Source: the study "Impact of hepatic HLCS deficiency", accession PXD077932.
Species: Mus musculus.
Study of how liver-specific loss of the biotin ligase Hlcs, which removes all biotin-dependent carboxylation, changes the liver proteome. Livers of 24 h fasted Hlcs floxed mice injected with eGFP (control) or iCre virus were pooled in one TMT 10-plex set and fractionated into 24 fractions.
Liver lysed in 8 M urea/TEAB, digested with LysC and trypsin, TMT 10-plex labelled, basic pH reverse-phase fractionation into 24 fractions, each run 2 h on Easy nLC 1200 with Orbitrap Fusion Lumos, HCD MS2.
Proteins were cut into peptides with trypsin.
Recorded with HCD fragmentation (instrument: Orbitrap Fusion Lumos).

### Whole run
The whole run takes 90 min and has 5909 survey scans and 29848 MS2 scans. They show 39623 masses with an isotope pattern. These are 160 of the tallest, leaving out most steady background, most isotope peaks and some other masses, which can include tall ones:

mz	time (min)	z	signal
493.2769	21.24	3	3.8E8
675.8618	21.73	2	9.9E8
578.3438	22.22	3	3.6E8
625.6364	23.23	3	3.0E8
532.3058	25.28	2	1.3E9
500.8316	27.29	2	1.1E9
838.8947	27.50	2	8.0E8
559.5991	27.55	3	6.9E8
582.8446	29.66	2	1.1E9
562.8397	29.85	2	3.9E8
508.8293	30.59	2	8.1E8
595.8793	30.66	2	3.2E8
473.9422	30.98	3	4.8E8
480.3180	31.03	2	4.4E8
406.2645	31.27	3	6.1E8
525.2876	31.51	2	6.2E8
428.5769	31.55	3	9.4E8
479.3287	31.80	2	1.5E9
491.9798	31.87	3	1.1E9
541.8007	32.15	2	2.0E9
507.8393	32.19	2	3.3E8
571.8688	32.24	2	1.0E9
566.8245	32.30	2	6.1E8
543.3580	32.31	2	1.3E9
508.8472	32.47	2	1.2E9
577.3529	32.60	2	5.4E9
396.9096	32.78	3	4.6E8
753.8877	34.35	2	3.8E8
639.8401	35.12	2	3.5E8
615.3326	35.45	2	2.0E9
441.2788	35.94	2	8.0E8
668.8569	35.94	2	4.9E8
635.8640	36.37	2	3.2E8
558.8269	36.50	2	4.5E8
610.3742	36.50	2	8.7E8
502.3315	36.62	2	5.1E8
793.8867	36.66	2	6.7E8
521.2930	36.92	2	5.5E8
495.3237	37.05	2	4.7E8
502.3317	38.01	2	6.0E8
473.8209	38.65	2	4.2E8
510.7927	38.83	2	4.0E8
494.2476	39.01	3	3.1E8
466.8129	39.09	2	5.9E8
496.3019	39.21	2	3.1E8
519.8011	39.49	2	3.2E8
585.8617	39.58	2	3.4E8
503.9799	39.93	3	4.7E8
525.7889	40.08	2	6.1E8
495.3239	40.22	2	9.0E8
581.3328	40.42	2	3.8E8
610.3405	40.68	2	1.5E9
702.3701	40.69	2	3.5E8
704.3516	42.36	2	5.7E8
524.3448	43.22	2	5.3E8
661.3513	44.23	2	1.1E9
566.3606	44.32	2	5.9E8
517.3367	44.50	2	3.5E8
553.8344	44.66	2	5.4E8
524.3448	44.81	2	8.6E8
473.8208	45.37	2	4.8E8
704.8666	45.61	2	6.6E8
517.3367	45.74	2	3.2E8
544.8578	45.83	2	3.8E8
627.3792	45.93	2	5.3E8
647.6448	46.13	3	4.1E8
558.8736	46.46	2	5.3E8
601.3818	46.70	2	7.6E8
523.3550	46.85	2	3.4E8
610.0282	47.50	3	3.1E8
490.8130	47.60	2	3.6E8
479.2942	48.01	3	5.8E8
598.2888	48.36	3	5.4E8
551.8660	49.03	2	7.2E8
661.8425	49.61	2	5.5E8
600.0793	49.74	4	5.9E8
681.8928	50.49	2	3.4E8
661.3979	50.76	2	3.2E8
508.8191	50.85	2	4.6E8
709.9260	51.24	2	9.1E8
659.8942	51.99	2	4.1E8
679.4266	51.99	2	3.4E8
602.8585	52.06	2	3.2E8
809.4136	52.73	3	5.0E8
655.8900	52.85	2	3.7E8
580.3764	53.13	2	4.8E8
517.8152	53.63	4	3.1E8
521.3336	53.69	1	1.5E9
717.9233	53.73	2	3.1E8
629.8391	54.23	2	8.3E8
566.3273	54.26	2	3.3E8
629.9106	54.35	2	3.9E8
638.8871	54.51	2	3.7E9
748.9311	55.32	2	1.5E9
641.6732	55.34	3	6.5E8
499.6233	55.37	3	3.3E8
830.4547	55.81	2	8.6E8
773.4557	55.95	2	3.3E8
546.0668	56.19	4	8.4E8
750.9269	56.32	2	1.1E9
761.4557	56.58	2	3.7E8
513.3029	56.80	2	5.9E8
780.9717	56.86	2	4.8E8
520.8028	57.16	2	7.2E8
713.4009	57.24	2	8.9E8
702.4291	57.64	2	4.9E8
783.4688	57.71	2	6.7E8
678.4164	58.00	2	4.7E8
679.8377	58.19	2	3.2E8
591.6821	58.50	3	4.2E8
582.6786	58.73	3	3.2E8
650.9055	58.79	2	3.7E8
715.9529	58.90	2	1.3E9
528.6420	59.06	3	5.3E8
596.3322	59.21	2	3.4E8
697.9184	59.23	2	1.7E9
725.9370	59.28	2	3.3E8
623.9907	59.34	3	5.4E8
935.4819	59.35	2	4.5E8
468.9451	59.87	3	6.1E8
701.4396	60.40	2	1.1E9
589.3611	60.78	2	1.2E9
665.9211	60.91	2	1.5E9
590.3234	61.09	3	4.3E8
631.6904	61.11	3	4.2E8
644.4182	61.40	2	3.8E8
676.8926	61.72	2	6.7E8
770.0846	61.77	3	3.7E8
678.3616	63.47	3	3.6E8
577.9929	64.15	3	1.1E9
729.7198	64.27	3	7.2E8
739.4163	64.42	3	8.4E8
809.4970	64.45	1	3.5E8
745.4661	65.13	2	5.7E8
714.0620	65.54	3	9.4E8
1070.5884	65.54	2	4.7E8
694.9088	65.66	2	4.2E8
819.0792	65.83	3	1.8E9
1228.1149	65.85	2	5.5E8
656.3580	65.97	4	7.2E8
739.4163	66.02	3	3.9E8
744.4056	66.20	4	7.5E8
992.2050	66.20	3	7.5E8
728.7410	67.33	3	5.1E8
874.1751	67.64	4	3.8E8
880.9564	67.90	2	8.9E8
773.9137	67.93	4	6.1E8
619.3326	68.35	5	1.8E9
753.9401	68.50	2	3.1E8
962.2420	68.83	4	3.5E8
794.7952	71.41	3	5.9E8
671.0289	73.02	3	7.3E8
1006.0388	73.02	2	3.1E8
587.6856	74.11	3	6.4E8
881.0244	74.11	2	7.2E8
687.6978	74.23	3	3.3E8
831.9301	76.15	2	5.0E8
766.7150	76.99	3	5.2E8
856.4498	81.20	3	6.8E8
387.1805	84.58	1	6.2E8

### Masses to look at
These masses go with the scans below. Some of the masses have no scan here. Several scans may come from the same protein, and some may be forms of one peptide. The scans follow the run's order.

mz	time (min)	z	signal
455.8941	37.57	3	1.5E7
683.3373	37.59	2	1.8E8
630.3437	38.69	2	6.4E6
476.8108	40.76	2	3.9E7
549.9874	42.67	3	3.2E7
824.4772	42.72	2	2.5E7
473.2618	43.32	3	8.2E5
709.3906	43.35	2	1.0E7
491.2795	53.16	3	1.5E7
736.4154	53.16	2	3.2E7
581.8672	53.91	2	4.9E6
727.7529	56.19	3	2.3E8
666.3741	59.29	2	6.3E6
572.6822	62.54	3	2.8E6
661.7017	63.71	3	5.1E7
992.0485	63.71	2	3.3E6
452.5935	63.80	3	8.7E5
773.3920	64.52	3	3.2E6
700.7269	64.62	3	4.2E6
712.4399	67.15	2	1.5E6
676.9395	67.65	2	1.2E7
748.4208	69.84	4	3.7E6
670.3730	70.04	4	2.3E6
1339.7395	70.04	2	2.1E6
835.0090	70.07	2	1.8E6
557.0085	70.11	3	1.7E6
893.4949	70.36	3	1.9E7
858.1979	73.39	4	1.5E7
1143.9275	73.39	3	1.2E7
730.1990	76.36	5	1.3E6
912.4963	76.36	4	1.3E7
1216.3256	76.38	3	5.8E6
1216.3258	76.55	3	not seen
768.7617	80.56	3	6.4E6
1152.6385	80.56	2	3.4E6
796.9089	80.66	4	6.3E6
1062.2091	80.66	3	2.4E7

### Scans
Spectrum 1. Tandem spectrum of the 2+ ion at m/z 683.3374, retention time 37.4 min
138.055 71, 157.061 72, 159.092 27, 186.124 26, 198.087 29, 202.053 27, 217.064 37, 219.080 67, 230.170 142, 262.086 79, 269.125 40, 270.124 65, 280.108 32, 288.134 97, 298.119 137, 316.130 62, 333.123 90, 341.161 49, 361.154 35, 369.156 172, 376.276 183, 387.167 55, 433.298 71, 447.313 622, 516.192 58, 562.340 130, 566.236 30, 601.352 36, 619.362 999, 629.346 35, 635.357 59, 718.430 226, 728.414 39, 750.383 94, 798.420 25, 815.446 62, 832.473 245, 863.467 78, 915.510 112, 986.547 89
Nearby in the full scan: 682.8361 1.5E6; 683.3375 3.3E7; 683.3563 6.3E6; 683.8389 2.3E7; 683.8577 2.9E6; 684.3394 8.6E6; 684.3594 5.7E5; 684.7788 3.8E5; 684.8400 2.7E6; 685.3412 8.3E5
Proposed peptide: EWAM[Oxidation]NVGDAK[TMT6plex], near certain, 99%
Peak annotations:
619.362  y4
447.313  y2
832.473  y6
718.430  y5
376.276  y1
369.156  b3-H2O
230.170  cleaved tag
298.119  b2-H2O
562.340  y3
915.510  y7-CH4SO
288.134  a2
333.123  internal-AM[Oxidation]N
986.547  y8-CH4SO
262.086  internal-M[Oxidation]N
219.080  internal-AM[Oxidation]
815.446  y6-NH3
316.130  b2
516.192  b4-H2O
387.167  b3
601.352  y4-H2O
361.154  internal-M[Oxidation]NV
159.092  imm W

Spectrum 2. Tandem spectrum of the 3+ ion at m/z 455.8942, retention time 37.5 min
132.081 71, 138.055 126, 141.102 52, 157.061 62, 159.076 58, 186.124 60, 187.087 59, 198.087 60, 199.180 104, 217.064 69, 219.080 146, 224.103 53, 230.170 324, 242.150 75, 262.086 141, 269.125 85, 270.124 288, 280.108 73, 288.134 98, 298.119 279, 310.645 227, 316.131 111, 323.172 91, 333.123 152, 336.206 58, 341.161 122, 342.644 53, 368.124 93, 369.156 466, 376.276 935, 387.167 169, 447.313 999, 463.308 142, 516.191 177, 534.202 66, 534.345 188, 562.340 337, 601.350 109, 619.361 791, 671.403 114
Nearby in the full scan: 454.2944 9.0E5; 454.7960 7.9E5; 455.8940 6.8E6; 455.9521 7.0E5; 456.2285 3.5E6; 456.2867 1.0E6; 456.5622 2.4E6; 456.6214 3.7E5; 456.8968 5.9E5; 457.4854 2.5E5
Same neutral mass as scan 1, at another charge and at about the same time. The peaks in common include that scan's b2, b3, y1, y2, y3 and y4.
Proposed peptide: EWAM[Oxidation]NVGDAK[TMT6plex], near certain, 99%
Peak annotations:
447.313  y2
376.276  y1
619.361  y4
369.156  b3-H2O
562.340  y3
230.170  cleaved tag
298.119  b2-H2O
516.191  b4-H2O
387.167  b3
333.123  internal-AM[Oxidation]N
219.080  internal-AM[Oxidation]
262.086  internal-M[Oxidation]N
316.131  b2
601.350  y4-H2O
288.134  a2
534.202  b4

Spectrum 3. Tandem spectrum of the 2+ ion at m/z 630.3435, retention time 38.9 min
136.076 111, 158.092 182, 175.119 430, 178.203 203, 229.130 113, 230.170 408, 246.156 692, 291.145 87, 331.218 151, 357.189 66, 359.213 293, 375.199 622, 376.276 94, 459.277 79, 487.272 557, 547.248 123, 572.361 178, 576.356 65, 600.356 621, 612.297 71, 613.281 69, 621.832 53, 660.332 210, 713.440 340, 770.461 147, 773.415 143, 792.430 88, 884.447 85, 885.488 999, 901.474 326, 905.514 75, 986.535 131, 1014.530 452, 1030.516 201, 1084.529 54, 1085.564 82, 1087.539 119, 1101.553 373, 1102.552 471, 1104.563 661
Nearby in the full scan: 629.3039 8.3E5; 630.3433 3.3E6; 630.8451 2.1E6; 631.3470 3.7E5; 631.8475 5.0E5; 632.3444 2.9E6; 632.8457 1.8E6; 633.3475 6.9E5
Proposed peptide: [TMT6plex]-EQILGDEAR, near certain, 99%
Peak annotations:
885.488  b6
246.156  y2
375.199  y3
600.356  b3
487.272  b2
1014.530  b7
175.119  y1
230.170  cleaved tag
713.440  b4
901.474  y8
359.213  b1
660.332  y6
158.092  y1-NH3
572.361  a3
331.218  a1
770.461  b5
773.415  y7
986.535  a7
547.248  y5
229.130  y2-NH3
884.447  y8-NH3
1085.564  b8
459.277  a2
357.189  y3-H2O
621.832  precursor-NH3(2+)

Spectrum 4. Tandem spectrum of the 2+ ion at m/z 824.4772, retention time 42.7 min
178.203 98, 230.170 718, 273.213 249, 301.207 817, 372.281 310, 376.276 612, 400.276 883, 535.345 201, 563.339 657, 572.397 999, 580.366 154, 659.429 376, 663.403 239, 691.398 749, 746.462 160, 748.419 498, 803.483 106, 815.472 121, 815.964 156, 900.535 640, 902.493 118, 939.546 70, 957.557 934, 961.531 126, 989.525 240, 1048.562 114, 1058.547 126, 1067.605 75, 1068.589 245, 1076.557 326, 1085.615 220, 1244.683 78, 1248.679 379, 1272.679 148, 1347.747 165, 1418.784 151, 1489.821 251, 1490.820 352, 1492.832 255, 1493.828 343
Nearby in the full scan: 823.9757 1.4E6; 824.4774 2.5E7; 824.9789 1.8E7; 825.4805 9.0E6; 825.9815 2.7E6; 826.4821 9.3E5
Proposed peptide: [TMT6plex]-AVYQGPGSSPVK[TMT6plex], near certain, 99%
Peak annotations:
572.397  y3
957.557  y8
400.276  b2
301.207  b1
691.398  b4
230.170  cleaved tag
563.339  b3
900.535  y7
376.276  y1
748.419  b5
1248.679  y10
659.429  y4
1076.557  b9
372.281  a2
273.213  a1
1068.589  y9-NH3
989.525  b8
663.403  a4
1085.615  y9
535.345  a3
1347.747  y11
746.462  y5
815.964  precursor-NH3(2+)
1272.679  b11
1058.547  b9-H2O
961.531  a8
815.472  precursor-H2O(2+)
902.493  b7
1048.562  a9
803.483  y6
1244.683  a11
1067.605  y9-H2O
939.546  y8-H2O

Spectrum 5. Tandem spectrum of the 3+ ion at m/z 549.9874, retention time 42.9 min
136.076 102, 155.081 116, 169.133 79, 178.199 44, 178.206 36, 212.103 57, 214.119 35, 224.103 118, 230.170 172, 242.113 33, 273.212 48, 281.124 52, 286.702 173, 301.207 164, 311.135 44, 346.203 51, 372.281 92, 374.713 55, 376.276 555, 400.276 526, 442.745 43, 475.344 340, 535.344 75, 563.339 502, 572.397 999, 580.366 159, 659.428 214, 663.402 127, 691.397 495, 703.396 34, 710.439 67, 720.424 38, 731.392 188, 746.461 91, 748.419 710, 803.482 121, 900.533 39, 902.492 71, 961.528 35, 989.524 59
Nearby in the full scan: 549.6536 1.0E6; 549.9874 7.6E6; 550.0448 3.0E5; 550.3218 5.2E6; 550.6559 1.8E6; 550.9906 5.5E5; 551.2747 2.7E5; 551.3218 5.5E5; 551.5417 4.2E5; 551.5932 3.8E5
Same neutral mass as scan 4, in a different charge state and at about the same time. Recurring here: that scan's b7, b8, y1, y3, y4, y5, y6 and y7.
Proposed peptide: [TMT6plex]-AVYQGPGSSPVK[TMT6plex], near certain, 99%
Peak annotations:
572.397  y3
748.419  b5
376.276  y1
400.276  b2
563.339  b3
691.397  b4
475.344  y2
659.428  y4
731.392  b5-NH3
286.702  y3(2+)
230.170  cleaved tag
301.207  b1
663.402  a4
803.482  y6
224.103  internal-PGS-H2O
155.081  internal-GP
136.076  imm Y
372.281  a2
746.461  y5
535.344  a3
902.492  b7
989.524  b8
212.103  internal-GPG
273.212  a1
900.533  y7
720.424  a5
961.528  a8
242.113  internal-PGS

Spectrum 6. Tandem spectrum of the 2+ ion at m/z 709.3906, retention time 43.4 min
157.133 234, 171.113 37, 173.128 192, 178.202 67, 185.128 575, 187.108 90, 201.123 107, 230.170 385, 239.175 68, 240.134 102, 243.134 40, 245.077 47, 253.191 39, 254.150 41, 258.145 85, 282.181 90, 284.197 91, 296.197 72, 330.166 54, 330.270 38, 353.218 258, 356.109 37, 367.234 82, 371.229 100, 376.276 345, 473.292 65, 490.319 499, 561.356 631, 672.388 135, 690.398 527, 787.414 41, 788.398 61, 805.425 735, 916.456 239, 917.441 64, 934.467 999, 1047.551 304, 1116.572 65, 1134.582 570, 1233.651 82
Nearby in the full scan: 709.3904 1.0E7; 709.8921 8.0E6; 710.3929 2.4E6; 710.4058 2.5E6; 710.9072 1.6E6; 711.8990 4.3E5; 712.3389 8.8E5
Proposed peptide: IAVSIEDEANK[TMT6plex], near certain, 99%
Peak annotations:
934.467  y6
805.425  y5
561.356  y3
185.128  b2
1134.582  y8
690.398  y4
490.319  y2
230.170  cleaved tag
376.276  y1
1047.551  y7
353.218  b4-H2O
916.456  y6-H2O
157.133  a2
173.128  internal-SI-CO
672.388  y4-H2O
201.123  internal-SI
240.134  internal-AVS-H2O
371.229  b4
284.197  b3
187.108  internal-VS
258.145  internal-AVS
1233.651  y9
473.292  y2-NH3
1116.572  y8-H2O
917.441  y6-NH3
788.398  y5-NH3
330.166  internal-SIE
245.077  internal-ED
787.414  y5-H2O
243.134  internal-IE
171.113  internal-AV

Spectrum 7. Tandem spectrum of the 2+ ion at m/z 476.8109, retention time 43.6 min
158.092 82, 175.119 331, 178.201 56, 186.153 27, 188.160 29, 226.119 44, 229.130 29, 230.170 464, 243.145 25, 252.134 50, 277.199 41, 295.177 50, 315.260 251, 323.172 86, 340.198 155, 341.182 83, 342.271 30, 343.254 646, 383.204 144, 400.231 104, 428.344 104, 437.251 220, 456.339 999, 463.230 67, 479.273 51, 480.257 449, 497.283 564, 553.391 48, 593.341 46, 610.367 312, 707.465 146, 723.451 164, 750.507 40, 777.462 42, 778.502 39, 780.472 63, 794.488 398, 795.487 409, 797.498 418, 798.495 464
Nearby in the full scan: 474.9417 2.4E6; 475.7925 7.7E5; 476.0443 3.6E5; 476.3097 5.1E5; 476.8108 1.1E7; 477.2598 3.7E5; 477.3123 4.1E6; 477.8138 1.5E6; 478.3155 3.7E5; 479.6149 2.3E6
Proposed peptide: [TMT6plex]-LLPPGAR, near certain, 99%
Peak annotations:
456.339  b2
343.254  b1
497.283  y5
230.170  cleaved tag
480.257  y5-NH3
175.119  y1
610.367  y6
315.260  a1
707.465  b5
383.204  y4-NH3
400.231  y4
428.344  a2
323.172  internal-PPGA
158.092  y1-NH3
252.134  internal-PPG
553.391  b3
593.341  y6-NH3
226.119  internal-PGA
750.507  a6
778.502  b6
229.130  y2-NH3

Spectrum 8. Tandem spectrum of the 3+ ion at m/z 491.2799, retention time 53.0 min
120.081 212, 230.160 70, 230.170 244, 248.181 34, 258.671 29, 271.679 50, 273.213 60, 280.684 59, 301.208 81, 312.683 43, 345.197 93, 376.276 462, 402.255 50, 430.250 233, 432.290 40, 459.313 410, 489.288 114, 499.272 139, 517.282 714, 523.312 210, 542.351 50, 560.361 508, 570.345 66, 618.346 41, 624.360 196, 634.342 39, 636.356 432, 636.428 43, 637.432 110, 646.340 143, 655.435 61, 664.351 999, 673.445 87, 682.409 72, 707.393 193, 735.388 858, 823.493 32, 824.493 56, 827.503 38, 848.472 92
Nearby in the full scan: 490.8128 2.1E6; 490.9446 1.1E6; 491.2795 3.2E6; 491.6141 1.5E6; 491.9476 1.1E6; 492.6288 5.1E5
Proposed peptide: [TMT6plex]-AESFALTM[Oxidation]K[TMT6plex], near certain, 99%
Peak annotations:
664.351  b4
735.388  b5
517.282  b3
560.361  y3-CH4SO
376.276  y1
636.356  a4
459.313  y2-CH4SO
230.170  cleaved tag
430.250  b2
120.081  imm F
523.312  y2
624.360  y3
707.393  a5
646.340  b4-H2O
499.272  b3-H2O
489.288  a3
848.472  b6
673.445  y4-CH4SO
301.208  b1
273.213  a1
280.684  y3-CH4SO(2+)
402.255  a2
312.683  y3(2+)

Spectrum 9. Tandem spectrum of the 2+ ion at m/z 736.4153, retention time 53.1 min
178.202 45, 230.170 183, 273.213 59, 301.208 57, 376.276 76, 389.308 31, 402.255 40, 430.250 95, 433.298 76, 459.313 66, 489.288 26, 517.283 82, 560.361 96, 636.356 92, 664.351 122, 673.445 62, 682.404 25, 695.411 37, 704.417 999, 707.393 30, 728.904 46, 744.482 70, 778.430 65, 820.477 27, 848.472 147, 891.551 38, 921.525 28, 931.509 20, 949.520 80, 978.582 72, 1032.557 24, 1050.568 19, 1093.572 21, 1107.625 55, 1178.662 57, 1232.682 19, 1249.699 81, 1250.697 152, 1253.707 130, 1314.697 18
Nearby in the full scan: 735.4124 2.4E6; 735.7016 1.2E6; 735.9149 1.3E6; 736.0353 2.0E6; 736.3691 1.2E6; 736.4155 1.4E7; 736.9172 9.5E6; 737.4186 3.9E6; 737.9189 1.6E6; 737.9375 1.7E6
The same neutral mass as scan 8, at another charge and at about the same time. The peaks in common include scan 8's b1, b2, b3, b4, b6 and y1.
Proposed peptide: [TMT6plex]-AESFALTM[Oxidation]K[TMT6plex], near certain, 99%
Peak annotations:
704.417  precursor-CH4SO(2+)
230.170  cleaved tag
848.472  b6
664.351  b4
560.361  y3-CH4SO
430.250  b2
636.356  a4
517.283  b3
949.520  b7
376.276  y1
978.582  y7-CH4SO
744.482  y5-CH4SO
459.313  y2-CH4SO
673.445  y4-CH4SO
273.213  a1
301.208  b1
1107.625  y8-CH4SO
402.255  a2
891.551  y6-CH4SO
921.525  a7
820.477  a6
489.288  a3
1032.557  b8-CH4SO
931.509  b7-H2O

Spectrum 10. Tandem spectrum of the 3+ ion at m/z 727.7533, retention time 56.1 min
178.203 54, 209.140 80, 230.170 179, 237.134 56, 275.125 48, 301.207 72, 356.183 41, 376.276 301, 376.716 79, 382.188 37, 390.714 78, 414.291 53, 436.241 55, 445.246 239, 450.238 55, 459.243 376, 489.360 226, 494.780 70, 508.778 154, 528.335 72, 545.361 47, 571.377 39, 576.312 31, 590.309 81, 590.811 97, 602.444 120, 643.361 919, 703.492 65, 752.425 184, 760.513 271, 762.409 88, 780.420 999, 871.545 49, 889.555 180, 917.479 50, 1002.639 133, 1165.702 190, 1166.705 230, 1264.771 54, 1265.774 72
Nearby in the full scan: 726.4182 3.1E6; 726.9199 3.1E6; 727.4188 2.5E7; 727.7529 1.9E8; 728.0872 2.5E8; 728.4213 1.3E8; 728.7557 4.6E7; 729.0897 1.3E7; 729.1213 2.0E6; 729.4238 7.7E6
Proposed peptide: not identified

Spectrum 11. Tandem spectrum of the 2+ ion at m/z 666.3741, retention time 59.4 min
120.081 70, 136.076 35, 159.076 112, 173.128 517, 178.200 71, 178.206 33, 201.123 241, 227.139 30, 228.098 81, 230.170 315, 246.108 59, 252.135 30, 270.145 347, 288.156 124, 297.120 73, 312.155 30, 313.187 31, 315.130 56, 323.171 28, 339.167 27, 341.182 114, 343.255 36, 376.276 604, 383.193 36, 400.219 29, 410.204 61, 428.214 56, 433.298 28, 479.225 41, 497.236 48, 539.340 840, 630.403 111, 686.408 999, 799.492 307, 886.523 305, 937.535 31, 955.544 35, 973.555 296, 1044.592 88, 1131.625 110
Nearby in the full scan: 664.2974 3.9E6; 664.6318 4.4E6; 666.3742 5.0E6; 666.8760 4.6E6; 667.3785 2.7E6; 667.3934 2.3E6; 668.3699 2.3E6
Proposed peptide: SLSASSLFYK[TMT6plex], near certain, 99%
Peak annotations:
686.408  y3
539.340  y2
376.276  y1
173.128  a2
270.145  b3-H2O
230.170  cleaved tag
799.492  y4
886.523  y5
973.555  y6
201.123  b2
288.156  b3
341.182  b4-H2O
159.076  internal-SA
1131.625  y8
1044.592  y7
228.098  internal-SAS-H2O
120.081  imm F
246.108  internal-SAS
428.214  b5-H2O
136.076  imm Y
955.544  y6-H2O

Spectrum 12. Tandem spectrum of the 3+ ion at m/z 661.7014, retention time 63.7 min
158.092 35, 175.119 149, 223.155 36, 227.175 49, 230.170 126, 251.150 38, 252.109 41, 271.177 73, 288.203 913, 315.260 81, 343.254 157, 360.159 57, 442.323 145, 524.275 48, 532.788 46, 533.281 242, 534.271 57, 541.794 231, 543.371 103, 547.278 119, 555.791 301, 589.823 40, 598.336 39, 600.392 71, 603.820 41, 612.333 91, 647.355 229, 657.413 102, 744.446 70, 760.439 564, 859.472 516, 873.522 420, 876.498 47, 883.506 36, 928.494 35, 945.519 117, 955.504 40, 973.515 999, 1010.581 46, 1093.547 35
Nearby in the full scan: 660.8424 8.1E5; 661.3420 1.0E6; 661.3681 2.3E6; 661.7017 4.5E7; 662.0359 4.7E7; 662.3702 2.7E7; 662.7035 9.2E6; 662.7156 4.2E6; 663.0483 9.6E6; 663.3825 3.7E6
Proposed peptide: [TMT6plex]-IVTGGSDNHLILMDLR, near certain, 99%
Peak annotations:
973.515  b8
288.203  y2
760.439  y6
859.472  b7
873.522  y7
555.791  b9(2+)
647.355  y5
343.254  b1
175.119  y1
442.323  b2
230.170  cleaved tag
547.278  b9-NH3(2+)
945.519  a8
543.371  b3
657.413  b5
612.333  b10(2+)
315.260  a1
271.177  y2-NH3
600.392  b4
744.446  b6
360.159  internal-LMD
534.271  y4
227.175  internal-LI
1010.581  y8
603.820  b10-NH3(2+)
252.109  internal-NH
955.504  b8-H2O
251.150  internal-HL
223.155  internal-HL-CO
1093.547  b9-NH3
158.092  y1-NH3

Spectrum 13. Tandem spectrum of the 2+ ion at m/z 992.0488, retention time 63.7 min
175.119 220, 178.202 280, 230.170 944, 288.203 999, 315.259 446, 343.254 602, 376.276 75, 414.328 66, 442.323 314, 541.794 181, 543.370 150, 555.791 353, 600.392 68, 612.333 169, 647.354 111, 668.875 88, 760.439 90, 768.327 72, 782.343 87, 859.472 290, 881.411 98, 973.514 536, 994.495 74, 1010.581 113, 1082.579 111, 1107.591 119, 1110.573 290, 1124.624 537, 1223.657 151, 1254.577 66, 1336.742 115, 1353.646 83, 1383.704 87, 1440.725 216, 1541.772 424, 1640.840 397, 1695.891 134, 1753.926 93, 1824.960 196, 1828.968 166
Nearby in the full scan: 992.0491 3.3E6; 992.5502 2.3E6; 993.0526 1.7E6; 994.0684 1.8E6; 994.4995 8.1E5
The same neutral mass as scan 12, at another charge and at about the same time. The peaks in common include that scan's b8, b9(2+), b10(2+), y1, y2, y5, y6 and y8.
Proposed peptide: [TMT6plex]-IVTGGSDNHLILMDLR, near certain, 99%
Peak annotations:
288.203  y2
230.170  cleaved tag
343.254  b1
1124.624  y9
973.514  b8
315.259  a1
1541.772  y14
1640.840  y15
555.791  b9(2+)
442.323  b2
1110.573  b9
859.472  b7
175.119  y1
1440.725  y13
612.333  b10(2+)
1223.657  b10
543.370  b3
1695.891  b14
1107.591  y9-NH3
1336.742  b11
1010.581  y8
1082.579  a9
647.354  y5
760.439  y6
668.875  b11(2+)
1383.704  y12
600.392  b4
414.328  a2

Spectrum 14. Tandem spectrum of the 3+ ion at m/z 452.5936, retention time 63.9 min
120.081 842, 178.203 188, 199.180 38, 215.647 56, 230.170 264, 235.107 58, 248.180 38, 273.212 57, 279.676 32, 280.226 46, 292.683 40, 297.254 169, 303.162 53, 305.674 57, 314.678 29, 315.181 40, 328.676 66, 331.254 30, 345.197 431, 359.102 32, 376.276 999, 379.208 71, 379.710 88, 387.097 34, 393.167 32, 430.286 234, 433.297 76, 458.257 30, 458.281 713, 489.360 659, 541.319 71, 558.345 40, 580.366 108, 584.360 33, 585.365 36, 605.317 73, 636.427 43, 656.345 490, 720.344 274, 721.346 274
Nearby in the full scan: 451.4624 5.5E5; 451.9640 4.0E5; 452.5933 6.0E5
Proposed peptide: [TMT6plex]-DIM[Oxidation]DFLK[TMT6plex], near certain, 99%
Peak annotations:
376.276  y1
120.081  imm F
458.281  b2
489.360  y2
656.345  b4-CH4SO
345.197  b1
720.344  b4
230.170  cleaved tag
430.286  a2
605.317  b3
541.319  b3-CH4SO
636.427  y3

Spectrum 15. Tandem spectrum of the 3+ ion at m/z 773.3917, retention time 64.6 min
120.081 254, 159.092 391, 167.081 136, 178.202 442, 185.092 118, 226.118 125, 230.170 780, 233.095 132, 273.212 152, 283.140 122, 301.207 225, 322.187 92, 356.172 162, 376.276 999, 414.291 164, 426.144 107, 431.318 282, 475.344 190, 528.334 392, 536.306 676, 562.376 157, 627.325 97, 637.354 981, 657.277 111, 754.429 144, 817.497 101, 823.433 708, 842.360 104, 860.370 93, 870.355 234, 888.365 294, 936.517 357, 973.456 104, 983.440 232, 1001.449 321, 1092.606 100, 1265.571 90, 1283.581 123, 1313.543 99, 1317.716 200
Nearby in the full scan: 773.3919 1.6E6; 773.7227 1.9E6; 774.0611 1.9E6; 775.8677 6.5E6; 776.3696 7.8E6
Proposed peptide: EMNSAFAHLPQGVLWTC[Carbamidomethyl]K[TMT6plex], near certain, 99%
Peak annotations:
376.276  y1
637.354  y3
230.170  cleaved tag
823.433  y4
536.306  y2
159.092  imm W
936.517  y5
1001.449  b9
888.365  b8
120.081  imm F
870.355  b8-H2O
983.440  b9-H2O
1317.716  y9
356.172  internal-FAH
233.095  a2
226.118  internal-PQ
1283.581  b12
283.140  internal-PQG
973.456  a9
1092.606  y7
860.370  a8
322.187  internal-AHL
1265.571  b12-H2O

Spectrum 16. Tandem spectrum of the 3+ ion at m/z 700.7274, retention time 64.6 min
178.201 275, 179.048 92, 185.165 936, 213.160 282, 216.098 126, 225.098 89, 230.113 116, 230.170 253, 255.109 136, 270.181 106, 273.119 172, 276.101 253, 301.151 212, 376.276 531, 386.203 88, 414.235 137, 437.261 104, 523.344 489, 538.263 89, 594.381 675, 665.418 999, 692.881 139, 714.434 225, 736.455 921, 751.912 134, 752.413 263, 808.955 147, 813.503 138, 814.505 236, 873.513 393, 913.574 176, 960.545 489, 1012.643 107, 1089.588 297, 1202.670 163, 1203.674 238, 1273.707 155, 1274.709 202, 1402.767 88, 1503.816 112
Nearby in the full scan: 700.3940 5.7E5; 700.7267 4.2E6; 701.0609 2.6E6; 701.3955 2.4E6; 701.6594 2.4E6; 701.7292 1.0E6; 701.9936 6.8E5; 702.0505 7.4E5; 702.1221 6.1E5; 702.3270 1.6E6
Proposed peptide: LVGSQLTQALESHAAAFK[TMT6plex], near certain, 99%
Peak annotations:
665.418  y4
185.165  a2
736.455  y5
594.381  y3
376.276  y1
523.344  y2
960.545  y7
873.513  y6
1089.588  y8
213.160  b2
230.170  cleaved tag
1203.674  y9 M+1
301.151  internal-TQA
1274.709  y10 M+1
273.119  internal-GSQ
1202.670  y9
1273.707  y10
692.881  y11-NH3(2+)
414.235  internal-LTQA
255.109  internal-GSQ-H2O
751.912  y12(2+)
216.098  internal-SQ
230.113  internal-TQ
270.181  b3
437.261  y6(2+)
225.098  internal-SH
386.203  internal-GSQL

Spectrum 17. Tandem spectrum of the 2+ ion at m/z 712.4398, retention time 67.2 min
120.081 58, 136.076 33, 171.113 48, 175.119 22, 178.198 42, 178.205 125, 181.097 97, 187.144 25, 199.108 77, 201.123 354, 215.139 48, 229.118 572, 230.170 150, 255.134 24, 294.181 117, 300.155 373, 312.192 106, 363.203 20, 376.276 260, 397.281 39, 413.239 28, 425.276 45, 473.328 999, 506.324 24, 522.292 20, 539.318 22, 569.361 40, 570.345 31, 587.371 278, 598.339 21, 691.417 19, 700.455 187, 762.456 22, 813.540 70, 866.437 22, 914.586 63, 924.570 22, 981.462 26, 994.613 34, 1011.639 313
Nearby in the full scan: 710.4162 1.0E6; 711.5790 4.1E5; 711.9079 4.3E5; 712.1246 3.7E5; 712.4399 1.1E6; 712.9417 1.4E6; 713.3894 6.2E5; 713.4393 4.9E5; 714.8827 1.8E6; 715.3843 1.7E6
Proposed peptide: DLALPTLLNPK[TMT6plex], near certain, 99%
Peak annotations:
473.328  y2
229.118  b2
300.155  b3
201.123  a2
1011.639  y7
587.371  y3
376.276  y1
700.455  y4
230.170  cleaved tag
294.181  internal-LPT-H2O
312.192  internal-LPT
181.097  internal-PT-H2O
199.108  internal-PT
813.540  y5
914.586  y6
215.139  internal-TL
171.113  internal-PT-CO
425.276  internal-LPTL
569.361  y3-H2O
994.613  y7-NH3
570.345  y3-NH3
413.239  b4
187.144  internal-TL-CO
506.324  y7(2+)
539.318  internal-PTLLN

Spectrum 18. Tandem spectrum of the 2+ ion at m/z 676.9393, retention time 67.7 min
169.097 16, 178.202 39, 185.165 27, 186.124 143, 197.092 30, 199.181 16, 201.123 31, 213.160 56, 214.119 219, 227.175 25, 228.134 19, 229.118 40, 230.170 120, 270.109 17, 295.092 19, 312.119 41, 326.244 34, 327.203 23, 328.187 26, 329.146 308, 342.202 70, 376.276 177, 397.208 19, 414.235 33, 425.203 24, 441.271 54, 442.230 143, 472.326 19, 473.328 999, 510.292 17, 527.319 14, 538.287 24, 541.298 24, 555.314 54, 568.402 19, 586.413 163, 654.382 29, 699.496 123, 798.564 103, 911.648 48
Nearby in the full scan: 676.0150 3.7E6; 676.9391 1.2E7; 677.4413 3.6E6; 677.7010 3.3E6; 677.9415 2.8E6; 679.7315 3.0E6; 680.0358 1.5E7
Proposed peptide: NVDIIVLLPK[TMT6plex], near certain, 99%
Peak annotations:
473.328  y2
329.146  b3
214.119  b2
376.276  y1
586.413  y3
442.230  b4
186.124  a2
699.496  y4
230.170  cleaved tag
798.564  y5
342.202  internal-DII
213.160  internal-IV
441.271  internal-VDII
555.314  b5
911.648  y6
312.119  b3-NH3
229.118  internal-DI
326.244  internal-IIV
414.235  a4
201.123  internal-DI-CO
197.092  b2-NH3
654.382  b6
185.165  internal-IV-CO
328.187  internal-VDI
227.175  internal-II
538.287  b5-NH3
425.203  b4-NH3
568.402  y3-H2O
199.181  internal-II-CO
527.319  a5

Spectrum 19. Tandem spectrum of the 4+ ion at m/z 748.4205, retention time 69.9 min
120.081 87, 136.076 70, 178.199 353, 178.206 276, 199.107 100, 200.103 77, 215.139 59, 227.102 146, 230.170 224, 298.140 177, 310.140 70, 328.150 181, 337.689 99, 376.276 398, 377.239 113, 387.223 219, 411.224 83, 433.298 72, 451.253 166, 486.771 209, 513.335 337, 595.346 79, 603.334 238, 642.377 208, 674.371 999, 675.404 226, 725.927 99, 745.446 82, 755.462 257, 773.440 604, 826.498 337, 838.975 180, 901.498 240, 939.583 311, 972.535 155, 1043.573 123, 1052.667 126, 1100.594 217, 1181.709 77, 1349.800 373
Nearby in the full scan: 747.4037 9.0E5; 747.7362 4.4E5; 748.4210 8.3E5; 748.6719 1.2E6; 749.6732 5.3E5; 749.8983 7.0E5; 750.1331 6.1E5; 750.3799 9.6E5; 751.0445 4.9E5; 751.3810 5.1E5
Proposed peptide: [TMT6plex]-FPEAVQAAGLTPETPAEILALEHK[TMT6plex], near certain, 99%
Peak annotations:
674.371  b4
773.440  b5
376.276  y1
1349.800  y10
513.335  y2
826.498  y5
939.583  y6
755.462  y4
901.498  b6
603.334  b3
675.404  y10(2+)
230.170  cleaved tag
1100.594  b9
642.377  y3
328.150  internal-TPE
838.975  y13(2+)
298.140  internal-PEA
972.535  b7
227.102  internal-PE
1052.667  y7
1043.573  b8
377.239  b1
199.107  internal-TP
725.927  y11(2+)
120.081  imm F
411.224  internal-PAEI
745.446  a5
595.346  internal-PAEILA
200.103  internal-QA
1181.709  y8
310.140  internal-TPE-H2O
215.139  internal-LT

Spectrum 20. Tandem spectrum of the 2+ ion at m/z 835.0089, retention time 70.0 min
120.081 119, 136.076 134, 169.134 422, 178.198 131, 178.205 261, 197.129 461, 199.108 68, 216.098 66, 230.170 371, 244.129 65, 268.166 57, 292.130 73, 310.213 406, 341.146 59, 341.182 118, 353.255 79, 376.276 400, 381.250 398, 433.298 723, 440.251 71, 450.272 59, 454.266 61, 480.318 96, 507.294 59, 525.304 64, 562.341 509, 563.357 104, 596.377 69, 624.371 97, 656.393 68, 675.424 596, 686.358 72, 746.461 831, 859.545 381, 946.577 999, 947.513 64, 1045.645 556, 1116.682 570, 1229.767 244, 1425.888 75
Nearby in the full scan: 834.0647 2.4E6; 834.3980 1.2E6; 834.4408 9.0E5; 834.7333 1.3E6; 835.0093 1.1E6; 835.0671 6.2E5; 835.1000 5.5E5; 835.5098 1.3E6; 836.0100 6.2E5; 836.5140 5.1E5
Proposed peptide: SGVPVLAVSLALEGK[TMT6plex], near certain, 99%
Peak annotations:
946.577  y7
746.461  y5
433.298  y2
675.424  y4
1116.682  y9
1045.645  y8
562.341  y3
197.129  internal-VP
169.134  internal-VP-CO
310.213  internal-PVL
376.276  y1
381.250  internal-PVLA
859.545  y6
230.170  cleaved tag
1229.767  y10
341.182  b4
624.371  b7
480.318  internal-PVLAV
1425.888  y12
440.251  b5
596.377  a7
244.129  b3

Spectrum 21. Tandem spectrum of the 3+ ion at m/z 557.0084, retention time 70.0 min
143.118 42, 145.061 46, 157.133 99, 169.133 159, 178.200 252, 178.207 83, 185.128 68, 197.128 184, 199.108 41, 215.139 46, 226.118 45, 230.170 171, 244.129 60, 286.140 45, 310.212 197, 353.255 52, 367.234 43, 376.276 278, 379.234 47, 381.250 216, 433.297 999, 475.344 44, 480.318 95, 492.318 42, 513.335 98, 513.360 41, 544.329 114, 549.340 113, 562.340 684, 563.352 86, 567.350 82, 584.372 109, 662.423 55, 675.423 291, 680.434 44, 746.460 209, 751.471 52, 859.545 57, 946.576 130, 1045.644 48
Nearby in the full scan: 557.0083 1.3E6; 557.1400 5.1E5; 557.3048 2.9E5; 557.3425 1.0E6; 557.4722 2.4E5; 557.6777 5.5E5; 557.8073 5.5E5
The same neutral mass as scan 20, in a different charge state and at about the same time. The peaks in common include that scan's y1, y2, y3, y4, y5, y6, y7 and y8.
Proposed peptide: SGVPVLAVSLALEGK[TMT6plex], near certain, 99%
Peak annotations:
433.297  y2
562.340  y3
675.423  y4
376.276  y1
381.250  internal-PVLA
746.460  y5
310.212  internal-PVL
197.128  internal-VP
230.170  cleaved tag
169.133  internal-VP-CO
946.576  y7
544.329  y3-H2O
157.133  internal-LA-CO
480.318  internal-PVLAV
567.350  internal-PVLAVS
185.128  internal-LA
244.129  b3
859.545  y6
1045.644  y8
145.061  b2
226.118  b3-H2O

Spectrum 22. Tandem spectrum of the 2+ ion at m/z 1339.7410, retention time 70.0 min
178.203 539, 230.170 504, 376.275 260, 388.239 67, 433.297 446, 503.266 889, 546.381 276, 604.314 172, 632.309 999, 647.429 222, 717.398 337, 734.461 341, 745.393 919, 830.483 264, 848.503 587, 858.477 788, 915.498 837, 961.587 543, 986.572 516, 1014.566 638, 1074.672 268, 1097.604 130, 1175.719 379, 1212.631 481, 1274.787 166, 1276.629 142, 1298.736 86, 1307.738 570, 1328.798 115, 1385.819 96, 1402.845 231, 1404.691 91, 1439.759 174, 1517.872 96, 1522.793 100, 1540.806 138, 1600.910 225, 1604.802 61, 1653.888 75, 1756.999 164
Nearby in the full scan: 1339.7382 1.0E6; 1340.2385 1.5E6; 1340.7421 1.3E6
Proposed peptide: [TMT6plex]-GTDELLGVM[Oxidation]DQVTIINSTLGK[TMT6plex], near certain, 99%
Peak annotations:
632.309  b4
745.393  b5
503.266  b3
915.498  b7
858.477  b6
1014.566  b8
848.503  y6
1307.738  precursor-CH4SO(2+)
961.587  y7
986.572  a8
230.170  cleaved tag
1212.631  b10-CH4SO
433.297  y2
1175.719  y9
734.461  y5
717.398  a5
546.381  y3
1074.672  y8
830.483  a6
376.275  y1
1402.845  y11
1600.910  y13-CH4SO
647.429  y4
1439.759  b12-CH4SO
604.314  a4
1274.787  y10
1756.999  y15-CH4SO
1276.629  b10
1540.806  b13-CH4SO
1097.604  b9-CH4SO
1517.872  y12
1385.819  y11-NH3
1404.691  b11
1653.888  b14-CH4SO
388.239  b2
1604.802  b13

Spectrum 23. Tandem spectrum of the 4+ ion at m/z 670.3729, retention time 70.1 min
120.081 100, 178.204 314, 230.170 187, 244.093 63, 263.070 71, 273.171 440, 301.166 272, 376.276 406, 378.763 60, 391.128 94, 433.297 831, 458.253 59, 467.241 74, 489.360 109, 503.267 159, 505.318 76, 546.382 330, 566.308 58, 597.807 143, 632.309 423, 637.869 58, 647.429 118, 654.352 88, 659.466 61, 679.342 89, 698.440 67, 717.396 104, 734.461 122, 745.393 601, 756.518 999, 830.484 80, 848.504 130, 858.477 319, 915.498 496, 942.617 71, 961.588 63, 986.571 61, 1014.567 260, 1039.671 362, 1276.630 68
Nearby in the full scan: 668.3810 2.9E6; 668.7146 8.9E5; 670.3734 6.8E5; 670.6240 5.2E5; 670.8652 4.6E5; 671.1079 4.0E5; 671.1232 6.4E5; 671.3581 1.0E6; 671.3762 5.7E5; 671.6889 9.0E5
The same neutral mass as scan 22, at another charge and at about the same time. The peaks in common include scan 22's b10, y1, y2, y3, y4, y5, y6 and y7.
Proposed peptide: [TMT6plex]-GTDELLGVM[Oxidation]DQVTIINSTLGK[TMT6plex], near certain, 99%
Peak annotations:
433.297  y2
745.393  b5
915.498  b7
632.309  b4
376.276  y1
546.382  y3
858.477  b6
1014.567  b8
230.170  cleaved tag
503.267  b3
848.504  y6
734.461  y5
647.429  y4
717.396  a5
391.128  internal-M[Oxidation]DQ
830.484  a6
263.070  internal-M[Oxidation]D
1276.630  b10
244.093  internal-DQ
961.588  y7
986.571  a8

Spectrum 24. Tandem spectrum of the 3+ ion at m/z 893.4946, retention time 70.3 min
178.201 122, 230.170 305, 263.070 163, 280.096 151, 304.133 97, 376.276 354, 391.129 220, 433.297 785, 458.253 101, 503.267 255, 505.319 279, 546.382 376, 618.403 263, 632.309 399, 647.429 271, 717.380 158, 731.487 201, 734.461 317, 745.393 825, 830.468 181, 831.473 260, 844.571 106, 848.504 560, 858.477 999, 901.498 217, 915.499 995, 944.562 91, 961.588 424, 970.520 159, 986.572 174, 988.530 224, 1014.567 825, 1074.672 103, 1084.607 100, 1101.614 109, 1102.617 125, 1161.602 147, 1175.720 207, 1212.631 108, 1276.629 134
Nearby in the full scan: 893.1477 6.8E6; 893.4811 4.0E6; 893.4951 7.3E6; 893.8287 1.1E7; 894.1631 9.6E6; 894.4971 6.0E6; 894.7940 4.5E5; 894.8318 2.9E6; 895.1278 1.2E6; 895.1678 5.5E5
Same neutral mass as scan 23, at another charge and at about the same time. Recurring here: scan 23's b10, y1, y2, y3, y4, y5, y6 and y7.
Proposed peptide: [TMT6plex]-GTDELLGVM[Oxidation]DQVTIINSTLGK[TMT6plex], near certain, 99%
Peak annotations:
858.477  b6
915.499  b7
745.393  b5
1014.567  b8
433.297  y2
848.504  y6
961.588  y7
632.309  b4
546.382  y3
376.276  y1
734.461  y5
230.170  cleaved tag
647.429  y4
831.473  y6-NH3
503.267  b3
391.129  internal-M[Oxidation]DQ
1175.720  y9
986.572  a8
263.070  internal-M[Oxidation]D
1161.602  b9
1276.629  b10
1212.631  b10-CH4SO
1074.672  y8
304.133  internal-GVM[Oxidation]
944.562  y7-NH3

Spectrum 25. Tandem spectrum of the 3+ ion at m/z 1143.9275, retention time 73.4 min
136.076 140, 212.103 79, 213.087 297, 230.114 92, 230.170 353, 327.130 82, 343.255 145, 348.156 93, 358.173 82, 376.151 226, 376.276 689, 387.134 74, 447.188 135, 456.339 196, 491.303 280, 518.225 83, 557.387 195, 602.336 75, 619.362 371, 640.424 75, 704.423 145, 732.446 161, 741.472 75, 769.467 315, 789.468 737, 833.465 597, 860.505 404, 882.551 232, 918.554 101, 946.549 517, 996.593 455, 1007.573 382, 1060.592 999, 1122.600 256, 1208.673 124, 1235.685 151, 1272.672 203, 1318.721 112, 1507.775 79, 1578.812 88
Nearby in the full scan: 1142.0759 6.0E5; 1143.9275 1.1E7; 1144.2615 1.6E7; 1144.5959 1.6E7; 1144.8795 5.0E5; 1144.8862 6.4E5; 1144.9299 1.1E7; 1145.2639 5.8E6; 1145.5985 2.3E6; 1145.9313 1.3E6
Proposed peptide: [TMT6plex]-LLTM[Oxidation]EINPDYAAITQQM[Oxidation]LDFAGLQDK[TMT6plex], near certain, 99%
Peak annotations:
1060.592  b7
789.468  y5
376.276  y1
833.465  b5
946.549  b6
996.593  b7-CH4SO
860.505  y6
1007.573  y7
619.362  y3
230.170  cleaved tag
769.467  b5-CH4SO
213.087  internal-PD
491.303  y2
1122.600  y8
882.551  b6-CH4SO
376.151  internal-PDY
1272.672  b9
456.339  b2
557.387  b3
732.446  y4
1235.685  y9
343.255  b1
704.423  b4
136.076  imm Y
447.188  internal-PDYA
1208.673  b9-CH4SO
1318.721  y10-CH4SO
918.554  a6
230.114  internal-TQ
518.225  internal-PDYAA
327.130  internal-NPD
358.173  internal-TQQ
212.103  internal-NP
640.424  b4-CH4SO
602.336  y3-NH3

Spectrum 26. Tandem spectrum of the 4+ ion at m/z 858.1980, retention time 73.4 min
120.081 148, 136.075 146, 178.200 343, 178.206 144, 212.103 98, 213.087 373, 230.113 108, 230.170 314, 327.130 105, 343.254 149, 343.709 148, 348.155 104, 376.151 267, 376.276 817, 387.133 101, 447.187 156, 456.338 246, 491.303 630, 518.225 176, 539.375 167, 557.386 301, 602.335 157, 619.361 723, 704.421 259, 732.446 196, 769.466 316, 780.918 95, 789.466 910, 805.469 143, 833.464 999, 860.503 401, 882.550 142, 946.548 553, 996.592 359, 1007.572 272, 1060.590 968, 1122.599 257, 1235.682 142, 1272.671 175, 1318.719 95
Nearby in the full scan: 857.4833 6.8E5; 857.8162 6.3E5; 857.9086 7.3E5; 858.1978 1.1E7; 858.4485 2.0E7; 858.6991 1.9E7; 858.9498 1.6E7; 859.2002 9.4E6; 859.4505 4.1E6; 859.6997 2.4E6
The same neutral mass as scan 25, at another charge and at about the same time. The peaks in common include scan 25's y2, y3, y4, y5, y6, y7, y8 and y9.
Proposed peptide: [TMT6plex]-LLTM[Oxidation]EINPDYAAITQQM[Oxidation]LDFAGLQDK[TMT6plex], near certain, 99%
Peak annotations:
833.464  b5
1060.590  b7
789.466  y5
376.276  y1
619.361  y3
491.303  y2
946.548  b6
860.503  y6
213.087  internal-PD
996.592  b7-CH4SO
769.466  b5-CH4SO
230.170  cleaved tag
557.386  b3
1007.572  y7
376.151  internal-PDY
704.421  b4
1122.599  y8
456.338  b2
732.446  y4
518.225  internal-PDYAA
1272.671  b9
539.375  b3-H2O
602.335  y3-NH3
447.187  internal-PDYA
343.254  b1
120.081  imm F
136.075  imm Y
805.469  a5
882.550  b6-CH4SO
1235.682  y9
230.113  internal-TQ
327.130  internal-NPD
212.103  internal-NP
1318.719  y10-CH4SO

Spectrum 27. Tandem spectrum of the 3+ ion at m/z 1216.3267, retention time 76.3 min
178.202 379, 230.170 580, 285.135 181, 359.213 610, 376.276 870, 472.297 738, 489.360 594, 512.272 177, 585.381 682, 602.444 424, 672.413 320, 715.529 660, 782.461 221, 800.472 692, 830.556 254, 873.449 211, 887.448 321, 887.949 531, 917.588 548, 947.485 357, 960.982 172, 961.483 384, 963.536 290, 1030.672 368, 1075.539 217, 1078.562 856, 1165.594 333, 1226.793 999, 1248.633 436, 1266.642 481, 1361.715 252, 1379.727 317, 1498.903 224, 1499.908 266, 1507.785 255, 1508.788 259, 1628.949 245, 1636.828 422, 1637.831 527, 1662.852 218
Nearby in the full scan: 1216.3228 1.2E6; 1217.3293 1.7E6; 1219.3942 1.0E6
Proposed peptide: [TMT6plex]-EILSQYDSTIQEHFVEGSQPVLSDLLLK[TMT6plex], near certain, 99%
Peak annotations:
1226.793  y9
376.276  y1
1078.562  b7
472.297  b2
800.472  b5
585.381  b3
715.529  y4
359.213  b1
489.360  y2
230.170  cleaved tag
917.588  y6
887.949  b13(2+) M+1
1637.831  b12 M+1
1266.642  b9
1248.633  b9-H2O
602.444  y3
1636.828  b12
961.483  b14(2+) M+1
1030.672  y7
1165.594  b8
887.448  b13(2+)
672.413  b4
1379.727  b10
963.536  b6
1499.908  y12 M+1
1508.788  b11 M+1
1507.785  b11
830.556  y5
1361.715  b10-H2O
1498.903  y12
782.461  b5-H2O
285.135  internal-HF
512.272  internal-PVLSD
960.982  b14(2+)

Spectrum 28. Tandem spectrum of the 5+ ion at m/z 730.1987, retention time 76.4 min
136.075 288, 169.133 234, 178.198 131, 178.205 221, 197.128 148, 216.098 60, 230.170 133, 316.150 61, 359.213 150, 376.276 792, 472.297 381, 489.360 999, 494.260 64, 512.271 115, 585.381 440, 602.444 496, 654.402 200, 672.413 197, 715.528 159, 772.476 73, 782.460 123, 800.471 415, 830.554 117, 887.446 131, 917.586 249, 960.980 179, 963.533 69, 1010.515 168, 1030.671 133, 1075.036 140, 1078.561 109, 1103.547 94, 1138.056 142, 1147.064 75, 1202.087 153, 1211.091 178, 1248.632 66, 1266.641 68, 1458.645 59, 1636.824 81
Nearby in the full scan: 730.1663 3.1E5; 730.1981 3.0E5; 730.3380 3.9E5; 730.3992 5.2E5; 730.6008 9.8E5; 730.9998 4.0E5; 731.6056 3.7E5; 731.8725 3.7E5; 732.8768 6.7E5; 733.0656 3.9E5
Same neutral mass as scan 27, at another charge and at about the same time. Recurring here: scan 27's b14(2+), y1, y2, y3, y4, y5, y6 and y7.
Proposed peptide: [TMT6plex]-EILSQYDSTIQEHFVEGSQPVLSDLLLK[TMT6plex], near certain, 99%
Peak annotations:
489.360  y2
376.276  y1
602.444  y3
585.381  b3
800.471  b5
472.297  b2
136.075  imm Y
917.586  y6
169.133  internal-PV-CO
654.402  b4-H2O
672.413  b4
960.980  b14(2+)
1211.091  b19(2+)
1010.515  b15(2+)
715.528  y4
1202.087  b19-H2O(2+)
359.213  b1
197.128  internal-PV
1138.056  b18-H2O(2+)
1075.036  b16(2+)
230.170  cleaved tag
1030.671  y7
887.446  b13(2+)
782.460  b5-H2O
830.554  y5
512.271  internal-PVLSD
1078.561  b7
1103.547  b17(2+)
1636.824  b12
1147.064  b18(2+)
772.476  a5
963.533  b6
1266.641  b9
1248.632  b9-H2O
316.150  internal-LSD
216.098  internal-SQ

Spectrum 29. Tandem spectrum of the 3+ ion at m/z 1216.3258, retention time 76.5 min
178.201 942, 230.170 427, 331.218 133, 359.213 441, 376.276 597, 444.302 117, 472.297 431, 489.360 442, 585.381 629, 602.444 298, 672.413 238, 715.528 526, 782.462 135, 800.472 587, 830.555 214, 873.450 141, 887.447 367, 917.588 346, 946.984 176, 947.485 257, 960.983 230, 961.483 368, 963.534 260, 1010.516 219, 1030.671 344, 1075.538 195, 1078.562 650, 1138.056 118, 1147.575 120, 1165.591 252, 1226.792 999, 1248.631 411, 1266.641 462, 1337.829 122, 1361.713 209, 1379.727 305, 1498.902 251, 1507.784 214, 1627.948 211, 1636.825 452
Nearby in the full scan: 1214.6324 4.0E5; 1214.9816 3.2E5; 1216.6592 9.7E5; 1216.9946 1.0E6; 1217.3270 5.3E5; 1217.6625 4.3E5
The same neutral mass as scan 28, at another charge and at about the same time. The peaks in common include scan 28's b15(2+), y1, y2, y3, y4, y5, y6 and y7.
Proposed peptide: [TMT6plex]-EILSQYDSTIQEHFVEGSQPVLSDLLLK[TMT6plex], near certain, 99%
Peak annotations:
1226.792  y9
1078.562  b7
585.381  b3
376.276  y1
800.472  b5
715.528  y4
1266.641  b9
1636.825  b12
489.360  y2
359.213  b1
472.297  b2
230.170  cleaved tag
1248.631  b9-H2O
961.483  b14(2+) M+1
887.447  b13(2+)
917.588  y6
1030.671  y7
1379.727  b10
602.444  y3
963.534  b6
1165.591  b8
1498.902  y12
672.413  b4
960.983  b14(2+)
1010.516  b15(2+)
830.555  y5
1507.784  b11
1627.948  y13
1361.713  b10-H2O
782.462  b5-H2O
331.218  a1
1337.829  y10-NH3
1147.575  b8-H2O
1138.056  b18-H2O(2+)
444.302  a2

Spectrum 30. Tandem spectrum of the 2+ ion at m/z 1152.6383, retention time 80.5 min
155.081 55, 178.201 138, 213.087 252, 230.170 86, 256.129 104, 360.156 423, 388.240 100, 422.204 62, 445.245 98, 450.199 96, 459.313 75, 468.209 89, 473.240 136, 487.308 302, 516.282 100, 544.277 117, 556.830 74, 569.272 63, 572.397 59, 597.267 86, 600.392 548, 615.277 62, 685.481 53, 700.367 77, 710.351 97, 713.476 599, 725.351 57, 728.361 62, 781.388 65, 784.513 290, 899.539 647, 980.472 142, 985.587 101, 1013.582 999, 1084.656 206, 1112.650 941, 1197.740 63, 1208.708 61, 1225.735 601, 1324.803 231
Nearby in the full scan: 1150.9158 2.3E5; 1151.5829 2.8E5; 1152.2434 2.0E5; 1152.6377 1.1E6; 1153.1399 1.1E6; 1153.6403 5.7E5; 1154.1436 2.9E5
Proposed peptide: [TMT6plex]-GTVLLADNVIVPGTPDFLAY, near certain, 99%
Peak annotations:
1013.582  b8
1112.650  b9
899.539  b7
1225.735  b10
713.476  b5
600.392  b4
360.156  internal-PDF
487.308  b3
784.513  b6
213.087  internal-PD
1324.803  b11
1084.656  a9
980.472  y9
473.240  internal-PDFL
544.277  internal-PDFLA
256.129  internal-PGT
985.587  a8
388.240  b2
468.209  internal-PGTPD
230.170  cleaved tag
459.313  a3
1197.740  a10
615.277  internal-PGTPDF
1208.708  b10-NH3
572.397  a4
725.351  y6
155.081  internal-PG
685.481  a5

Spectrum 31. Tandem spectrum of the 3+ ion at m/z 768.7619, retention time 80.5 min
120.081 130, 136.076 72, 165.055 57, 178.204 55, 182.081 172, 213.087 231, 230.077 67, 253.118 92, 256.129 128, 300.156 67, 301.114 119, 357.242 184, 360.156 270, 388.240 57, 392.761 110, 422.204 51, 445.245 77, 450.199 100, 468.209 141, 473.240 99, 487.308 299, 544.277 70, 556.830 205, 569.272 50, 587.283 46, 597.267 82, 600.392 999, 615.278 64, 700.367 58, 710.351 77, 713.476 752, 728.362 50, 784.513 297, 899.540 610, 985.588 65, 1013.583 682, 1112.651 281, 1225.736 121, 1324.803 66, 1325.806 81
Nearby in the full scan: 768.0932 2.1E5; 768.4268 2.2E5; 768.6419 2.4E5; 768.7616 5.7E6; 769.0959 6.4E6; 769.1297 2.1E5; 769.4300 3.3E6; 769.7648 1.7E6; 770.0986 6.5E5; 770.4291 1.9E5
Same neutral mass as scan 30, in a different charge state and at about the same time. Shared peaks include that scan's b4, b5, b6, b7, b8, b9, b10 and b11.
Proposed peptide: [TMT6plex]-GTVLLADNVIVPGTPDFLAY, near certain, 99%
Peak annotations:
600.392  b4
713.476  b5
1013.583  b8
899.540  b7
487.308  b3
784.513  b6
1112.651  b9
360.156  internal-PDF
213.087  internal-PD
182.081  y1
468.209  internal-PGTPD
120.081  imm F
256.129  internal-PGT
1225.736  b10
301.114  internal-ADN
473.240  internal-PDFL
253.118  y2
1325.806  b11 M+1
136.076  imm Y
544.277  internal-PDFLA
230.077  internal-DN
300.156  internal-LAD
1324.803  b11
985.588  a8
615.278  internal-PGTPDF
388.240  b2

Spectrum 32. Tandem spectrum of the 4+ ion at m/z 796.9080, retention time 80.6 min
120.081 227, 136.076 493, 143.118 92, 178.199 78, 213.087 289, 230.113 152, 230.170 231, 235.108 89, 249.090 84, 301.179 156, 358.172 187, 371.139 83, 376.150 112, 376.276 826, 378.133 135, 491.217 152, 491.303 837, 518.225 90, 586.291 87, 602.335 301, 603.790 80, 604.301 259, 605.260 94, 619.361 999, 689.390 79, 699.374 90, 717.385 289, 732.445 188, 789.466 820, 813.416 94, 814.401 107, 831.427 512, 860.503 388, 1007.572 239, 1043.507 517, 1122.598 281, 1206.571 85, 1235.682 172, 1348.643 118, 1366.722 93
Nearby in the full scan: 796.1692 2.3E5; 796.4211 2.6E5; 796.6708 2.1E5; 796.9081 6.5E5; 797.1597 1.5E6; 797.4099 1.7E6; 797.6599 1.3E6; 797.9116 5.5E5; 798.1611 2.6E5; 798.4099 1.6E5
Compared with scan 25, the neutral mass is about 245.16 Da lighter. Recurring here: that scan's y2, y3, y4, y5, y6, y7, y8 and y9.
Proposed peptide: LLTM[Oxidation]EINPDYAAITQQMLDFAGLQDK[TMT6plex], near certain, 99%
Peak annotations:
619.361  y3
491.303  y2
376.276  y1
789.466  y5
1043.507  b9
831.427  b7
136.076  imm Y
860.503  y6
602.335  y3-NH3
213.087  internal-PD
717.385  b6
1122.598  y8
604.301  b5
1007.572  y7
230.170  cleaved tag
120.081  imm F
732.445  y4
358.172  internal-TQQ
1235.682  y9
301.179  y3-H2O(2+)
230.113  internal-TQ
491.217  internal-LTM[Oxidation]E
378.133  internal-TM[Oxidation]E
1348.643  b12
376.150  internal-PDY
814.401  b7-NH3
813.416  b7-H2O
1366.722  y10
699.374  b6-H2O
518.225  internal-PDYAA
235.108  internal-YA
586.291  b5-H2O
1206.571  b10
249.090  internal-TM[Oxidation]
689.390  a6

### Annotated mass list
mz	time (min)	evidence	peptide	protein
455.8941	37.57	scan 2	EWAM[Oxidation]NVGDAK[TMT6plex]	Comt
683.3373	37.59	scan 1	EWAM[Oxidation]NVGDAK[TMT6plex]	Comt
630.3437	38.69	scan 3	[TMT6plex]-EQILGDEAR	Mogs
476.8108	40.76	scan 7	[TMT6plex]-LLPPGAR	Comt (or a close relative)
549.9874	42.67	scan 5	[TMT6plex]-AVYQGPGSSPVK[TMT6plex]	Comt
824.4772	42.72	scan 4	[TMT6plex]-AVYQGPGSSPVK[TMT6plex]	Comt
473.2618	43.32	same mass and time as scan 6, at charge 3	IAVSIEDEANK[TMT6plex]	FAM120A
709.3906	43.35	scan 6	IAVSIEDEANK[TMT6plex]	FAM120A
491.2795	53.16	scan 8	[TMT6plex]-AESFALTM[Oxidation]K[TMT6plex]	Ugt3a2
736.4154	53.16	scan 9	[TMT6plex]-AESFALTM[Oxidation]K[TMT6plex]	Ugt3a2
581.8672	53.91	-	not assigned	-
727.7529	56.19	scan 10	not assigned	-
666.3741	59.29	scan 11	SLSASSLFYK[TMT6plex]	Mogs
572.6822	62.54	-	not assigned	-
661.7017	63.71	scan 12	[TMT6plex]-IVTGGSDNHLILMDLR	Shmt1
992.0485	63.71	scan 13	[TMT6plex]-IVTGGSDNHLILMDLR	Shmt1
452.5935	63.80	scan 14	[TMT6plex]-DIM[Oxidation]DFLK[TMT6plex]	Ugt3a2
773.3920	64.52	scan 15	EMNSAFAHLPQGVLWTC[Carbamidomethyl]K[TMT6plex]	Ugt3a2 (or a close relative)
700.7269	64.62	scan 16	LVGSQLTQALESHAAAFK[TMT6plex]	Mogs
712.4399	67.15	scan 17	DLALPTLLNPK[TMT6plex]	Mogs
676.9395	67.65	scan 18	NVDIIVLLPK[TMT6plex]	Thnsl2
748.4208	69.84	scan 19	[TMT6plex]-FPEAVQAAGLTPETPAEILALEHK[TMT6plex]	Thnsl2
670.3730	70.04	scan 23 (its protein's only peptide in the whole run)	[TMT6plex]-GTDELLGVM[Oxidation]DQVTIINSTLGK[TMT6plex]	Gcat (rests on one peptide)
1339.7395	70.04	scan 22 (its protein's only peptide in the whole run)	[TMT6plex]-GTDELLGVM[Oxidation]DQVTIINSTLGK[TMT6plex]	Gcat (rests on one peptide)
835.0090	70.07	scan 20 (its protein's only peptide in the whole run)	SGVPVLAVSLALEGK[TMT6plex]	Pdcd4 (rests on one peptide)
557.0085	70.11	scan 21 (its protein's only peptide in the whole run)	SGVPVLAVSLALEGK[TMT6plex]	Pdcd4 (rests on one peptide)
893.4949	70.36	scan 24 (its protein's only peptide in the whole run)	[TMT6plex]-GTDELLGVM[Oxidation]DQVTIINSTLGK[TMT6plex]	Gcat (rests on one peptide)
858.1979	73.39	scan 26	[TMT6plex]-LLTM[Oxidation]EINPDYAAITQQM[Oxidation]LDFAGLQDK[TMT6plex]	Comt
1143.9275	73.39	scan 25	[TMT6plex]-LLTM[Oxidation]EINPDYAAITQQM[Oxidation]LDFAGLQDK[TMT6plex]	Comt
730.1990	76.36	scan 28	[TMT6plex]-EILSQYDSTIQEHFVEGSQPVLSDLLLK[TMT6plex]	Ugt3a2
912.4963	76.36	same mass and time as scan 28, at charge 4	[TMT6plex]-EILSQYDSTIQEHFVEGSQPVLSDLLLK[TMT6plex]	Ugt3a2
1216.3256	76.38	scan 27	[TMT6plex]-EILSQYDSTIQEHFVEGSQPVLSDLLLK[TMT6plex]	Ugt3a2
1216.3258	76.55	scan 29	[TMT6plex]-EILSQYDSTIQEHFVEGSQPVLSDLLLK[TMT6plex]	Ugt3a2
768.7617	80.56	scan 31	[TMT6plex]-GTVLLADNVIVPGTPDFLAY	Comt
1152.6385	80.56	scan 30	[TMT6plex]-GTVLLADNVIVPGTPDFLAY	Comt
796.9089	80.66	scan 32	LLTM[Oxidation]EINPDYAAITQQMLDFAGLQDK[TMT6plex]	Comt
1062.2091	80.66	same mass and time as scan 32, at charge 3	LLTM[Oxidation]EINPDYAAITQQMLDFAGLQDK[TMT6plex]	Comt

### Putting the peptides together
- Scans 1, 2, 4, 5, 7, 25, 26, 30, 31 and 32: 5 peptides of Catechol O-methyltransferase (Comt, O88587). These scans cover residues 80-89, 122-154, 206-225 and 253-264 of its 265 residues. 1 of the peptides could also come from a close relative.
- Scans 3, 11, 16 and 17: 4 peptides of Mannosyl-oligosaccharide glucosidase (Mogs, Q80UM7). These scans cover residues 349-366, 484-492, 563-573 and 727-736 of its 834 residues.
- Scans 8, 9, 14, 15, 27, 28 and 29: 4 peptides of UDP-glucuronosyltransferase 3A2 (Ugt3a2, Q8JZZ0). These scans cover residues 128-134, 216-243, 315-332 and 417-425 of its 523 residues. 1 of the peptides could also come from a close relative.
- Scans 18 and 19: 2 peptides of Threonine synthase-like 2 (Thnsl2, Q80W22). These scans cover residues 158-167 and 423-446 of its 483 residues.